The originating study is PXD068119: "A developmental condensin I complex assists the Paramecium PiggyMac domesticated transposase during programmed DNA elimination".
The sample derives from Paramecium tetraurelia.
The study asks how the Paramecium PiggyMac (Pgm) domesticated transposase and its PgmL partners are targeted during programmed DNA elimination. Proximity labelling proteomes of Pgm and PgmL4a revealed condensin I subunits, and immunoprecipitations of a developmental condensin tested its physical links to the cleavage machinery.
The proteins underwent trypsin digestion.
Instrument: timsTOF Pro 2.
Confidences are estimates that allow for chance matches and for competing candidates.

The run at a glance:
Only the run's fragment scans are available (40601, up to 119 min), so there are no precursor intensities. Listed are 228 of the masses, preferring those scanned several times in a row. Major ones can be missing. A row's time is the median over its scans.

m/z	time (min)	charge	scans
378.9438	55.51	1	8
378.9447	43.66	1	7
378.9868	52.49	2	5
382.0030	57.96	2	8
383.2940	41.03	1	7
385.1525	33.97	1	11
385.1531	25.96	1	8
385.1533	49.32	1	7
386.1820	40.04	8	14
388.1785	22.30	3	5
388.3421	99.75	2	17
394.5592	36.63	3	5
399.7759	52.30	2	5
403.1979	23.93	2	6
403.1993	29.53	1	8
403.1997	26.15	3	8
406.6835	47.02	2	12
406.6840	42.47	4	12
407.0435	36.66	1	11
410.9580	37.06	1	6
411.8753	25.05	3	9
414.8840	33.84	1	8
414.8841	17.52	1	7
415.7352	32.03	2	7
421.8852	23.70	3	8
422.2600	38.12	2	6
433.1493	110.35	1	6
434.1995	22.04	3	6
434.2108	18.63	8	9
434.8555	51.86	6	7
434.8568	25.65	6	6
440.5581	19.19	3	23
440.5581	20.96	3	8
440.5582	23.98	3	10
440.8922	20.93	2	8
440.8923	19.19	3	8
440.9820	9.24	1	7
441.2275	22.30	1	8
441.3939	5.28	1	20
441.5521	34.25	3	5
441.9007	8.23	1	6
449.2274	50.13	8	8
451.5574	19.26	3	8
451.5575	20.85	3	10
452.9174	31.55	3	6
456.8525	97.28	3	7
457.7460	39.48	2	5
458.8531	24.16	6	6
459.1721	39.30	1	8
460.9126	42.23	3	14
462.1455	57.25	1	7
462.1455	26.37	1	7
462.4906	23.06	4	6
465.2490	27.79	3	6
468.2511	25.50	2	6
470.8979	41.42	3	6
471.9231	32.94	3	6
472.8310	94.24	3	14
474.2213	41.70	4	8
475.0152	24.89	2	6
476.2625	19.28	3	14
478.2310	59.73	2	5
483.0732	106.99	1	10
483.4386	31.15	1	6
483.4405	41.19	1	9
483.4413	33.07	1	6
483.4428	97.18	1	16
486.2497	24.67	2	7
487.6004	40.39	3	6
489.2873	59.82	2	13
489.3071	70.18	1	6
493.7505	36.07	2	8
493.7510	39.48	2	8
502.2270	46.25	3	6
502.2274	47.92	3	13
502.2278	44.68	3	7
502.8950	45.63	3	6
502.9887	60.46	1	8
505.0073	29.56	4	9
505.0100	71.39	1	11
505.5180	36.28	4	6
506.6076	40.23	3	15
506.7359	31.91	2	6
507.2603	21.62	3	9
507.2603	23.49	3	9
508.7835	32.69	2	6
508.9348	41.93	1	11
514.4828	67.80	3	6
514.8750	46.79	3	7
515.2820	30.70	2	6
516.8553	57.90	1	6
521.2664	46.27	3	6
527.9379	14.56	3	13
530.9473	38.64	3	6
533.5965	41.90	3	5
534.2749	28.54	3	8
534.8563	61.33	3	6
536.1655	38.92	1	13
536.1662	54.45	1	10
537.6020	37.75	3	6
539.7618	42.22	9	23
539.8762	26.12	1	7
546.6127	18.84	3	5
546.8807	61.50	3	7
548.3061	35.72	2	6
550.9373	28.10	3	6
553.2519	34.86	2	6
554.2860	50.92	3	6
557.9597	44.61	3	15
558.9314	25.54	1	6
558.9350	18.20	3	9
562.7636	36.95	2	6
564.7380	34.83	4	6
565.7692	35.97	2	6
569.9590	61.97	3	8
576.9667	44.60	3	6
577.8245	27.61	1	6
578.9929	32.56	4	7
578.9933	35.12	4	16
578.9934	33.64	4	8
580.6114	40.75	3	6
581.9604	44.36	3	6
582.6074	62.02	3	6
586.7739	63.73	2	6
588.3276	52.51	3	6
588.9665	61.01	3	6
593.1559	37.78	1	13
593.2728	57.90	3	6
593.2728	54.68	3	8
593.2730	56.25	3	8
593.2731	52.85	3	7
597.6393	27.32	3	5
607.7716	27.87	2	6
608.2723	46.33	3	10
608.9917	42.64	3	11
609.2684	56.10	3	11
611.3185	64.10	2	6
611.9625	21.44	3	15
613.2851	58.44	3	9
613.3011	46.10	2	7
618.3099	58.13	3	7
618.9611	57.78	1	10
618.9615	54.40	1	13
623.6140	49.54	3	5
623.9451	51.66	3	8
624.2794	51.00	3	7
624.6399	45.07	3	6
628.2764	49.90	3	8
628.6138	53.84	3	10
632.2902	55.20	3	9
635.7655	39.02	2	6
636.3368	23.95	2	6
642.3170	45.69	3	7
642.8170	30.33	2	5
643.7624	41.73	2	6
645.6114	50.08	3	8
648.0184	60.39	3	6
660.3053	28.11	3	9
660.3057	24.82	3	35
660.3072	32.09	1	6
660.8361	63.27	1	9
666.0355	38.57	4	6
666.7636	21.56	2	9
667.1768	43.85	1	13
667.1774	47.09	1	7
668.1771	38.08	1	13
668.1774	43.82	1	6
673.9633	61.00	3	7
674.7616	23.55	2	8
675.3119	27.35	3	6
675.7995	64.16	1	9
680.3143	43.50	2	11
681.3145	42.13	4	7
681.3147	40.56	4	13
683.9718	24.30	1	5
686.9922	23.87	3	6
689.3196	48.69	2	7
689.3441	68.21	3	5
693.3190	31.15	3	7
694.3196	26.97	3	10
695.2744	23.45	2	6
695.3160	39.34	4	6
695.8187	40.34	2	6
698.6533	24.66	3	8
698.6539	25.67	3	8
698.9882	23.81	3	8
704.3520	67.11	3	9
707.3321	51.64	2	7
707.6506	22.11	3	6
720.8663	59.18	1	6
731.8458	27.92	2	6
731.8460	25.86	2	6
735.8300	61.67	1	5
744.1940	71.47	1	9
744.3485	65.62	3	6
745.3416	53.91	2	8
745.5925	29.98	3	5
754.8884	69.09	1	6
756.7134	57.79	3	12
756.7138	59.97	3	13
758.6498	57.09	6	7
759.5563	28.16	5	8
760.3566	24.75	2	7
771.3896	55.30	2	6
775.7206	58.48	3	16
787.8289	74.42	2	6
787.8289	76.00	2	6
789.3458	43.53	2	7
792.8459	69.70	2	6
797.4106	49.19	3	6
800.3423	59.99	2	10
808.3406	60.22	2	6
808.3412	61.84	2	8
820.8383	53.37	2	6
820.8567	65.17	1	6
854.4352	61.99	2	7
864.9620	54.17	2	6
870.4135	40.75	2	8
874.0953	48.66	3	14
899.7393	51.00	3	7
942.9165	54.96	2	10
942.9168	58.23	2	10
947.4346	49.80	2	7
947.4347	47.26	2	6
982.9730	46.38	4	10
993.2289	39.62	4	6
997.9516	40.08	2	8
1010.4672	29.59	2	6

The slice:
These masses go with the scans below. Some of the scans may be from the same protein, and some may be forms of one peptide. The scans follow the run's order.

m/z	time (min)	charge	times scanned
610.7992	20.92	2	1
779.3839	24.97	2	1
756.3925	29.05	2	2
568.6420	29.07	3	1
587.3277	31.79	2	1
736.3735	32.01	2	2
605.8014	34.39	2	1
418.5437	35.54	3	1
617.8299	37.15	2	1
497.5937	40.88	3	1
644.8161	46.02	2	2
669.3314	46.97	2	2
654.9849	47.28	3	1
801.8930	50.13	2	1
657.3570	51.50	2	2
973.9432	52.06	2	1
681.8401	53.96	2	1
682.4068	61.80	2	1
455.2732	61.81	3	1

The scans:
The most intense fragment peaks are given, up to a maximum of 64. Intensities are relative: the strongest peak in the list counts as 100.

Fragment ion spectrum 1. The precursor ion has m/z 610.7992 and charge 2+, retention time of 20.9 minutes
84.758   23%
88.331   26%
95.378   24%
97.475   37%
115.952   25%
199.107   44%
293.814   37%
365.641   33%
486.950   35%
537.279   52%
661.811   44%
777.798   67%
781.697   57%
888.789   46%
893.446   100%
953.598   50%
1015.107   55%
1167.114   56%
Proposed sequence: TPEEQVAYQR
Confidence: 0.90
Could also be: -
Ion assignments:
m/z 199.107: b2
m/z 537.279: y4
m/z 893.446: y7

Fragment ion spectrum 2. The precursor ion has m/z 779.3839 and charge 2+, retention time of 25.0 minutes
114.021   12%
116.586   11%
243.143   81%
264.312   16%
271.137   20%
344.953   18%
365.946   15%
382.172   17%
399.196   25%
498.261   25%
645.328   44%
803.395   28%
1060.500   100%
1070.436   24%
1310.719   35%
Proposed sequence: [Carbamidomethyl]-NVQVAADSAPGSQTR
Confidence: 0.35
Could also be: -
Ion assignments:
m/z 243.143: a2
m/z 271.137: b2
m/z 382.172: b3-NH3
m/z 399.196: b3
m/z 498.261: b4
m/z 645.328: y6
m/z 803.395: y8
m/z 1060.500: y11

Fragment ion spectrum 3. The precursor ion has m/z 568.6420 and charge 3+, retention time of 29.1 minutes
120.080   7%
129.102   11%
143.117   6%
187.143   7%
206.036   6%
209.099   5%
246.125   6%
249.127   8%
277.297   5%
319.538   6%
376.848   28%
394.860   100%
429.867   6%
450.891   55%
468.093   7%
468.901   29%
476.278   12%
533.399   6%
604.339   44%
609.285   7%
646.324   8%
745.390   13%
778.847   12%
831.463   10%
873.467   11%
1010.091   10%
Proposed sequence: KLQM[Oxidation]EVQQVQTISR
Confidence: 0.90
Could also be: -
Ion assignments:
m/z 476.278: y4
m/z 604.339: y5
m/z 646.324: b5
m/z 745.390: b6
m/z 831.463: y7
m/z 873.467: b7

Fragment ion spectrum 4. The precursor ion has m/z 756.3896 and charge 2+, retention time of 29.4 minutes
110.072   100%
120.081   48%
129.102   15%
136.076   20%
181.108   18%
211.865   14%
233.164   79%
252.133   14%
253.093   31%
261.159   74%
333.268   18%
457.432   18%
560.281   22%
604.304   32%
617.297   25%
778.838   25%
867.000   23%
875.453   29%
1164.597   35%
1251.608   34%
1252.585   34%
Proposed sequence: IFSSTTGTINQTNK
Confidence: 0.90
Could also be: -
Ion assignments:
m/z 120.081: imm F
m/z 129.102: y1-H2O
m/z 233.164: a2
m/z 261.159: b2
m/z 604.304: y5
m/z 617.297: y12-H2O 2+
m/z 875.453: y8
m/z 1164.597: y11
m/z 1251.608: b12

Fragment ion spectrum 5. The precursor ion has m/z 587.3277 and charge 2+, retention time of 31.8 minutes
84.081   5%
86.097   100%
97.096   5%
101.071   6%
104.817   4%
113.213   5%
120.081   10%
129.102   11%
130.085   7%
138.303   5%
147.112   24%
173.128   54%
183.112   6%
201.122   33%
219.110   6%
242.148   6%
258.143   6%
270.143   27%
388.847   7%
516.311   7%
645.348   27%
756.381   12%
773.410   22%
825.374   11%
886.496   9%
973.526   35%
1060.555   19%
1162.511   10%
Proposed sequence: LSSLQEQLQK
Confidence: 0.99
Could also be: -
Ion assignments:
m/z 84.081: imm K-NH3
m/z 86.097: imm L/I
m/z 101.071: imm Q
m/z 129.102: y1-H2O
m/z 130.085: y1-NH3
m/z 147.112: y1
m/z 173.128: a2
m/z 183.112: b2-H2O
m/z 201.122: b2
m/z 242.148: int. LQ
m/z 258.143: y2-NH3
m/z 270.143: b3-H2O
m/z 516.311: y4
m/z 645.348: y5
m/z 756.381: y6-NH3
m/z 773.410: y6
m/z 886.496: y7
m/z 973.526: y8
m/z 1060.555: y9

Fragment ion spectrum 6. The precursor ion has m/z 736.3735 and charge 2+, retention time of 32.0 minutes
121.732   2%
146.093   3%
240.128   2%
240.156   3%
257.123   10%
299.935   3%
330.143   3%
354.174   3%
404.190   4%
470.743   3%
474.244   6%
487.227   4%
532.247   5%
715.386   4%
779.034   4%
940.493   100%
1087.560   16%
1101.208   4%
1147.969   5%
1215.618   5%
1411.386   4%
Proposed sequence: AGQQFPQQLGQNR
Confidence: 0.90
Could also be: -
Ion assignments:
m/z 257.123: b3
m/z 354.174: int. PQQ
m/z 404.190: int. QQF
m/z 470.743: y8 2+
m/z 474.244: y4
m/z 532.247: b5
m/z 715.386: y6
m/z 940.493: y8
m/z 1087.560: y9
m/z 1215.618: y10

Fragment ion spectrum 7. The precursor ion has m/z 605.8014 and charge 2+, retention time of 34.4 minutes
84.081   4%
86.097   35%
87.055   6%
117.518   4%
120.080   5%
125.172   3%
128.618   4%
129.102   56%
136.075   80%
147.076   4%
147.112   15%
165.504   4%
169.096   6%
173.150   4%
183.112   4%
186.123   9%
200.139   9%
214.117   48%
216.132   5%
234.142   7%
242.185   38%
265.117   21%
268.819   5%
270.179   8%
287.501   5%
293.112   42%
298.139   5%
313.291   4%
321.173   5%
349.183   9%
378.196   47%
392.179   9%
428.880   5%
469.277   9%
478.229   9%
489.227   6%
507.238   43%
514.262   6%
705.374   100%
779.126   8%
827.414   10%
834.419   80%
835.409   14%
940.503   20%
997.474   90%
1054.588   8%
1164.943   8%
Proposed sequence: GGVYEVVEGSSK
Confidence: 0.99
Could also be: -
Ion assignments:
m/z 84.081: imm K-NH3
m/z 87.055: a2
m/z 129.102: y1-H2O
m/z 136.075: imm Y
m/z 147.112: y1
m/z 186.123: a3
m/z 214.117: b3
m/z 216.132: y2-H2O
m/z 234.142: y2
m/z 265.117: int. YE-CO
m/z 293.112: int. YE
m/z 321.173: y3
m/z 378.196: y4
m/z 392.179: int. VYE
m/z 489.227: y5-H2O
m/z 507.238: y5
m/z 705.374: y7
m/z 834.419: y8
m/z 997.474: y9

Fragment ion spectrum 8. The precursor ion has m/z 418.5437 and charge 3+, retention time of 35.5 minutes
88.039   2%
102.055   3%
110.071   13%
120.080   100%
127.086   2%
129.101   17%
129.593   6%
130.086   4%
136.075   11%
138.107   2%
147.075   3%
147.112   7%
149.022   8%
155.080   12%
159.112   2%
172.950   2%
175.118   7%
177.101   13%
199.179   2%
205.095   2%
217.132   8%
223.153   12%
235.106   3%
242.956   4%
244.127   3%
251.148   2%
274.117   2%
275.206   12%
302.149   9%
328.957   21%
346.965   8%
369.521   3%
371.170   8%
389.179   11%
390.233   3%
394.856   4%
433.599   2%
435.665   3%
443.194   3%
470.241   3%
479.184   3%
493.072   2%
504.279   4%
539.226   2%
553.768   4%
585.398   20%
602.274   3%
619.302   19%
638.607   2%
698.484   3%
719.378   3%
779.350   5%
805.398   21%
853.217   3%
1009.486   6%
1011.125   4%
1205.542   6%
Proposed sequence: FPGFSVDNDKK
Confidence: 0.99
Could also be: -
Ion assignments:
m/z 88.039: imm D
m/z 120.080: imm F
m/z 127.086: int. PG-CO
m/z 129.101: y1-H2O
m/z 129.593: y2-NH3 2+
m/z 130.086: y1-NH3
m/z 138.107: y2 2+
m/z 147.112: y1
m/z 155.080: int. PG
m/z 177.101: int. GF-CO
m/z 205.095: int. GF
m/z 217.132: a2
m/z 235.106: int. FS
m/z 244.127: y4-NH3 2+
m/z 275.206: y2
m/z 302.149: b3
m/z 369.521: y10 3+
m/z 389.179: int. PGFS
m/z 390.233: y3
m/z 504.279: y4
m/z 553.768: y10 2+
m/z 602.274: y5-NH3
m/z 619.302: y5
m/z 805.398: y7
m/z 1009.486: y9

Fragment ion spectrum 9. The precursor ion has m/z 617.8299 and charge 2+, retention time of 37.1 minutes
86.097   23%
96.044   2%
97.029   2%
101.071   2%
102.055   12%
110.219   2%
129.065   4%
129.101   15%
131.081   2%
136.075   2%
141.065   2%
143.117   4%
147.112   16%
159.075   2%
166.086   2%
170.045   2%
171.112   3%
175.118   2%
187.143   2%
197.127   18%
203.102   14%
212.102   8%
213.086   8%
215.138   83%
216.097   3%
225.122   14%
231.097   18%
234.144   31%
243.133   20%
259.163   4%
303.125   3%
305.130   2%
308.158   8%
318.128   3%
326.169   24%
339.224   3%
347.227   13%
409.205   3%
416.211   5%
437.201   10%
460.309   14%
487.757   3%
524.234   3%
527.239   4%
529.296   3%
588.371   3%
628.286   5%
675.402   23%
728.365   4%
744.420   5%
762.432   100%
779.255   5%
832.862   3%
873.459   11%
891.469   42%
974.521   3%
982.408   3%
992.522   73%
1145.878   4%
Proposed sequence: ELTESSQLLSK
Confidence: 0.99
Could also be: -
Ion assignments:
m/z 86.097: imm L/I
m/z 101.071: imm Q
m/z 102.055: a1
m/z 129.101: y1-H2O
m/z 147.112: y1
m/z 203.102: int. TE-CO
m/z 213.086: int. TE-H2O
m/z 215.138: a2
m/z 216.097: int. SQ
m/z 225.122: b2-H2O
m/z 231.097: int. TE
m/z 234.144: y2
m/z 243.133: b2
m/z 318.128: int. TES
m/z 326.169: b3-H2O
m/z 347.227: y3
m/z 416.211: int. SSQL
m/z 460.309: y4
m/z 487.757: y9-H2O 2+
m/z 588.371: y5
m/z 675.402: y6
m/z 744.420: y7-H2O
m/z 762.432: y7
m/z 873.459: y8-H2O
m/z 891.469: y8
m/z 974.521: y9-H2O
m/z 992.522: y9

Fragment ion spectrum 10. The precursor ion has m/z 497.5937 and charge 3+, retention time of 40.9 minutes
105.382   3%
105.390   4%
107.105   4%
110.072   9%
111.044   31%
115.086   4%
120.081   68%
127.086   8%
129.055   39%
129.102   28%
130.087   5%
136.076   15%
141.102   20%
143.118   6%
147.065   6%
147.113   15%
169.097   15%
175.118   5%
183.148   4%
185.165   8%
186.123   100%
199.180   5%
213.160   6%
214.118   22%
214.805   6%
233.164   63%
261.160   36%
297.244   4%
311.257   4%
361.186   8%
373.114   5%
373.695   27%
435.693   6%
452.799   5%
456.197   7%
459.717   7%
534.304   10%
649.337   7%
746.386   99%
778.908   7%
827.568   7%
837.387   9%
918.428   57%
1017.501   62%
Proposed sequence: NVFIVGDPDC[Carbamidomethyl]VKK
Confidence: 0.99
Could also be: -
Ion assignments:
m/z 120.081: imm F
m/z 129.102: y1-H2O
m/z 130.087: y1-NH3
m/z 147.113: y1
m/z 185.165: int. IV-CO
m/z 186.123: a2
m/z 213.160: int. IV
m/z 214.118: b2
m/z 233.164: int. FI-CO
m/z 261.160: int. FI
m/z 361.186: b3
m/z 373.114: int. PDC[Carbamidomethyl]
m/z 373.695: y6 2+
m/z 459.717: y8 2+
m/z 534.304: y4
m/z 649.337: y5
m/z 746.386: y6
m/z 918.428: y8
m/z 1017.501: y9

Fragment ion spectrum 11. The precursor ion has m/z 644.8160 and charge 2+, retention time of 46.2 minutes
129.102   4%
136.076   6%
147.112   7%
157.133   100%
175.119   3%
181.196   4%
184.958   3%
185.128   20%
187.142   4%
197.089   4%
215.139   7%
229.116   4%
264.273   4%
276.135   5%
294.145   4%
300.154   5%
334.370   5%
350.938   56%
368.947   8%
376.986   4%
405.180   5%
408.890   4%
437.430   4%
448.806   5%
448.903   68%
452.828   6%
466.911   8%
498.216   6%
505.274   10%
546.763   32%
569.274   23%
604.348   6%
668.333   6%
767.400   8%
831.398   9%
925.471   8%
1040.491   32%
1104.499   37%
Proposed sequence: AIDGTYVFQM[Oxidation]K
Confidence: 0.99
Could also be: -
Ion assignments:
m/z 129.102: y1-H2O
m/z 136.076: imm Y
m/z 147.112: y1
m/z 157.133: a2
m/z 185.128: b2
m/z 229.116: int. ID
m/z 276.135: y2-H2O
m/z 294.145: y2
m/z 300.154: b3
m/z 405.180: y3-NH3
m/z 505.274: y4-CH4SO
m/z 569.274: y4
m/z 668.333: y5
m/z 767.400: y6-CH4SO
m/z 831.398: y6
m/z 925.471: y8-CH4SO
m/z 1104.499: y9

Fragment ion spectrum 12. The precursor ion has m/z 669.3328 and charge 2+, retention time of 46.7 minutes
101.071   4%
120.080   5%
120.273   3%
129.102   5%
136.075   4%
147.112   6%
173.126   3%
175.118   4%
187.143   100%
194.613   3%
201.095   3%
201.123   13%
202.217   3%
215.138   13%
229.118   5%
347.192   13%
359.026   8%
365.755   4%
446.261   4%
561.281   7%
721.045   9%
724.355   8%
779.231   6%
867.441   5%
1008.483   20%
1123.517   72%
Proposed sequence: TIDGNLYDVAEK
Confidence: 0.99
Could also be: -
Ion assignments:
m/z 129.102: y1-H2O
m/z 136.075: imm Y
m/z 147.112: y1
m/z 187.143: a2
m/z 201.123: int. ID-CO
m/z 215.138: b2
m/z 229.118: int. ID
m/z 347.192: y3
m/z 446.261: y4
m/z 561.281: y5
m/z 724.355: y6
m/z 1008.483: y9
m/z 1123.517: y10

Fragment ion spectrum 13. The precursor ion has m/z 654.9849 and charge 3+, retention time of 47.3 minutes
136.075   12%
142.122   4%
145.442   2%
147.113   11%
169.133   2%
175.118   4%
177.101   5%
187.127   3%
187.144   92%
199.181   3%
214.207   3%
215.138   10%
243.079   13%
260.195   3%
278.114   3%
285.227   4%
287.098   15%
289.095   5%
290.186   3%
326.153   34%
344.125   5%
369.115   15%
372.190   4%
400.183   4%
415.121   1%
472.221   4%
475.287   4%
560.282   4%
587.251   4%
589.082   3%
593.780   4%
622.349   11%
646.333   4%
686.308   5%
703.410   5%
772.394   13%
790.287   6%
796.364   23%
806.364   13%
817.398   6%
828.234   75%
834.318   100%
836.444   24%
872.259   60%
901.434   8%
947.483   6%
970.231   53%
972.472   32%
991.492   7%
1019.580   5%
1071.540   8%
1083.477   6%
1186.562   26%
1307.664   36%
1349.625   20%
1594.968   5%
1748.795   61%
Compared with scan 12, the neutral mass is about 625.28 Da heavier. Shared peaks include scan 12's b2. Moved by the same mass: scan 12's y1 to 772.394 (y6 here), y3 to 972.472 (y8 here), y4 to 1071.540 (y9 here), y5 to 1186.562 (y10 here), y6 to 1349.625 (y11 here).
Proposed sequence: TIDGNLYDVAEKENPER
Confidence: 0.99
Could also be: -
Ion assignments:
m/z 136.075: imm Y
m/z 175.118: y1
m/z 187.144: a2
m/z 215.138: b2
m/z 287.098: int. DGN
m/z 372.190: int. KEN
m/z 400.183: int. IDGN
m/z 593.780: y10 2+
m/z 772.394: y6
m/z 817.398: y14 2+
m/z 901.434: y7
m/z 972.472: y8
m/z 1071.540: y9
m/z 1186.562: y10
m/z 1349.625: y11
m/z 1748.795: y15

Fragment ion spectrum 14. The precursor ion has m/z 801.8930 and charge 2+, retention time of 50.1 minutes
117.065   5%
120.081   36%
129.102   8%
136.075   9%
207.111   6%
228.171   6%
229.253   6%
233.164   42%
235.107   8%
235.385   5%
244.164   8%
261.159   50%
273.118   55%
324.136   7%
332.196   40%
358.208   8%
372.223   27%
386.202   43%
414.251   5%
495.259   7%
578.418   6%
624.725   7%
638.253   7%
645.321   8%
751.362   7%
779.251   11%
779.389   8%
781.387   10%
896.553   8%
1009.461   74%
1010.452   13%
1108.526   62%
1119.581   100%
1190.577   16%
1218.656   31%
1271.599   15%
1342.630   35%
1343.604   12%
Proposed sequence: FLAYVSNYEASNPK
Confidence: 0.99
Could also be: -
Ion assignments:
m/z 120.081: imm F
m/z 129.102: y1-H2O
m/z 136.075: imm Y
m/z 207.111: int. AY-CO
m/z 233.164: a2
m/z 235.107: int. AY
m/z 244.164: y2
m/z 261.159: b2
m/z 273.118: int. ASN
m/z 332.196: b3
m/z 358.208: y3
m/z 495.259: b4
m/z 645.321: y6
m/z 1009.461: y9
m/z 1108.526: y10
m/z 1271.599: y11
m/z 1342.630: y12

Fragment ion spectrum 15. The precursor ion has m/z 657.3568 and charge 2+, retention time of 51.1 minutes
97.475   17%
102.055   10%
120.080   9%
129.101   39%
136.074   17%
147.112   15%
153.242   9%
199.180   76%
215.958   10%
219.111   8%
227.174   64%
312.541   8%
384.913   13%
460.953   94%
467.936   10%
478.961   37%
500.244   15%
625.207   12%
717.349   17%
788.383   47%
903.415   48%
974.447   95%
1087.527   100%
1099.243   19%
Proposed sequence: ILLADAD[Carbamidomethyl]ELQR
Confidence: 0.35
Could also be: ILLADADE[Carbamidomethyl]LQR (prob. 0.35)
These differ only in where the modification sits.
Ion assignments, assuming the first:
m/z 102.055: imm E
m/z 199.180: a2
m/z 227.174: b2
m/z 717.349: y5
m/z 788.383: y6
m/z 903.415: y7
m/z 974.447: y8
m/z 1087.527: y9

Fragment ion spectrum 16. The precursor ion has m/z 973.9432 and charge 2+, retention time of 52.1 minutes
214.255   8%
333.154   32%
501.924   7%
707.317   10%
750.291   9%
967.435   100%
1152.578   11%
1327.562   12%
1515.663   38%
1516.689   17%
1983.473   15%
Proposed sequence: QGFVSTSC[Carbamidomethyl]LPYSGTEDAK
Confidence: 0.90
Could also be: -
Ion assignments:
m/z 333.154: b3
m/z 707.317: y7
m/z 967.435: y9
m/z 1327.562: y12
m/z 1515.663: y14

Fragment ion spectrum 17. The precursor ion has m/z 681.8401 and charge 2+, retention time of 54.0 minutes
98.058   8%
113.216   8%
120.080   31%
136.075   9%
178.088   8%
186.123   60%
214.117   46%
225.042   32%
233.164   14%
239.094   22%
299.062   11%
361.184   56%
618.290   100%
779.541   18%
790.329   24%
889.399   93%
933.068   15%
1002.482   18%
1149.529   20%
Relative to scan 10, the neutral mass is about 128.09 Da lighter. Shared peaks include scan 10's b2 and b3. Shifted by that mass: that scan's y6 to 618.290 (y5 here), y8 to 790.329 (y7 here), y9 to 889.399 (y8 here).
Proposed sequence: NVFIVGDPDC[Carbamidomethyl]VK
Confidence: 0.90
Could also be: -
Ion assignments:
m/z 120.080: imm F
m/z 186.123: a2
m/z 214.117: b2
m/z 361.184: b3
m/z 618.290: y5
m/z 790.329: y7
m/z 889.399: y8
m/z 1002.482: y9

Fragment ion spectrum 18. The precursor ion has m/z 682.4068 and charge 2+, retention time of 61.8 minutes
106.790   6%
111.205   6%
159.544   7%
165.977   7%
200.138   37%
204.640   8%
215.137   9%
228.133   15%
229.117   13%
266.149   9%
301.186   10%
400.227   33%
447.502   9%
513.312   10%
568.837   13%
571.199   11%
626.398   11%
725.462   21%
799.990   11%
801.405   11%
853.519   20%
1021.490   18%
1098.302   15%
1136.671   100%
Proposed sequence: NLPSVQVIIPQR
Confidence: 0.99
Could also be: -
Ion assignments:
m/z 200.138: a2
m/z 228.133: b2
m/z 400.227: y3
m/z 513.312: y4
m/z 568.837: y10 2+
m/z 626.398: y5
m/z 725.462: y6
m/z 853.519: y7
m/z 1136.671: y10

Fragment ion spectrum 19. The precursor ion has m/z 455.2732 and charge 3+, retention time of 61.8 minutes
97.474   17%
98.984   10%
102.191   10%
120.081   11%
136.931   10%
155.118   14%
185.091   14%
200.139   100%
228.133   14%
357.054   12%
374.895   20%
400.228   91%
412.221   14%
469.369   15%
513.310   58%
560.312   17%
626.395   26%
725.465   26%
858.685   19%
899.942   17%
The same neutral mass as scan 18, in a different charge state and at about the same time. The peaks in common include scan 18's b2, y3, y4, y5 and y6.
Proposed sequence: NLPSVQVIIPQR
Confidence: 0.99
Could also be: -
Ion assignments:
m/z 185.091: int. PS
m/z 200.139: a2
m/z 228.133: b2
m/z 400.228: y3
m/z 412.221: b4
m/z 513.310: y4
m/z 626.395: y5
m/z 725.465: y6

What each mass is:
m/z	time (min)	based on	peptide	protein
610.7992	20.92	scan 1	TPEEQVAYQR	K Homology domain-containing protein (A0CRV2)
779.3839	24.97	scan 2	[Carbamidomethyl]-NVQVAADSAPGSQTR (only a guess)	K Homology domain-containing protein (A0CRV2), if the peptide is right
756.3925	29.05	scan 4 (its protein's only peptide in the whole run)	IFSSTTGTINQTNK	S1 motif domain-containing protein (A0CIG6) (rests on one peptide)
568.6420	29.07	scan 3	KLQM[Oxidation]EVQQVQTISR	FHA domain-containing protein (A0DT98)
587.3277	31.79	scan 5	LSSLQEQLQK	FHA domain-containing protein (A0DT98)
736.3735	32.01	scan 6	AGQQFPQQLGQNR	Rab GDP dissociation inhibitor (A0DFG9)
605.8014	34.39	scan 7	GGVYEVVEGSSK	Peptidase C1A papain C-terminal domain-containing protein (A0CYS7)
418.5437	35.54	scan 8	FPGFSVDNDKK	Chromosome undetermined scaffold_20, whole genome shotgun sequence (A0CLN5)
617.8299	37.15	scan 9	ELTESSQLLSK	FHA domain-containing protein (A0DT98)
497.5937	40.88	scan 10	NVFIVGDPDC[Carbamidomethyl]VKK	K Homology domain-containing protein (A0CRV2)
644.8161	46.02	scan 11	AIDGTYVFQM[Oxidation]K	Rab GDP dissociation inhibitor (A0DFG9)
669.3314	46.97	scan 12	TIDGNLYDVAEK	Chromosome undetermined scaffold_20, whole genome shotgun sequence (A0CLN5)
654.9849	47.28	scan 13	TIDGNLYDVAEKENPER	Chromosome undetermined scaffold_20, whole genome shotgun sequence (A0CLN5)
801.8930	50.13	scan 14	FLAYVSNYEASNPK	a variant or close relative of Rab GDP dissociation inhibitor (A0DFG9)
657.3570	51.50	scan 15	ILLADAD[Carbamidomethyl]ELQR (only a guess)	K Homology domain-containing protein (A0CRV2), if the peptide is right
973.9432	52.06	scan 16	QGFVSTSC[Carbamidomethyl]LPYSGTEDAK	Peptidase C1A papain C-terminal domain-containing protein (A0CYS7)
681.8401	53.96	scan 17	NVFIVGDPDC[Carbamidomethyl]VK	K Homology domain-containing protein (A0CRV2)
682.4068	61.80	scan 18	NLPSVQVIIPQR	Rab GDP dissociation inhibitor (A0DFG9)
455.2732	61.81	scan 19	NLPSVQVIIPQR	Rab GDP dissociation inhibitor (A0DFG9)

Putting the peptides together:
- Scans 1, 10 and 17: 3 peptides of K Homology domain-containing protein (GSPATT00009834001, A0CRV2). These scans cover residues 307-319 and 464-473 of its 507 residues. Scans 2 and 15 may belong here too.
- Scans 3, 5 and 9: 3 peptides of FHA domain-containing protein (GSPATT00019958001, A0DT98). These scans cover residues 31-40, 59-69 and 202-215 of its 354 residues.
- Scans 6, 11, 14, 18 and 19: 4 peptides of Rab GDP dissociation inhibitor (GSPATT00016599001, A0DFG9) or of its close relatives.
- Scans 7 and 16: 2 peptides of Peptidase C1A papain C-terminal domain-containing protein (GSPATT00011545001, A0CYS7). These scans cover residues 212-229 and 281-292 of its 358 residues.
- Scans 8, 12 and 13: 3 peptides of Chromosome undetermined scaffold_20, whole genome shotgun sequence (GSPATT00008251001, A0CLN5). These scans cover residues 124-140 and 181-191 of its 313 residues.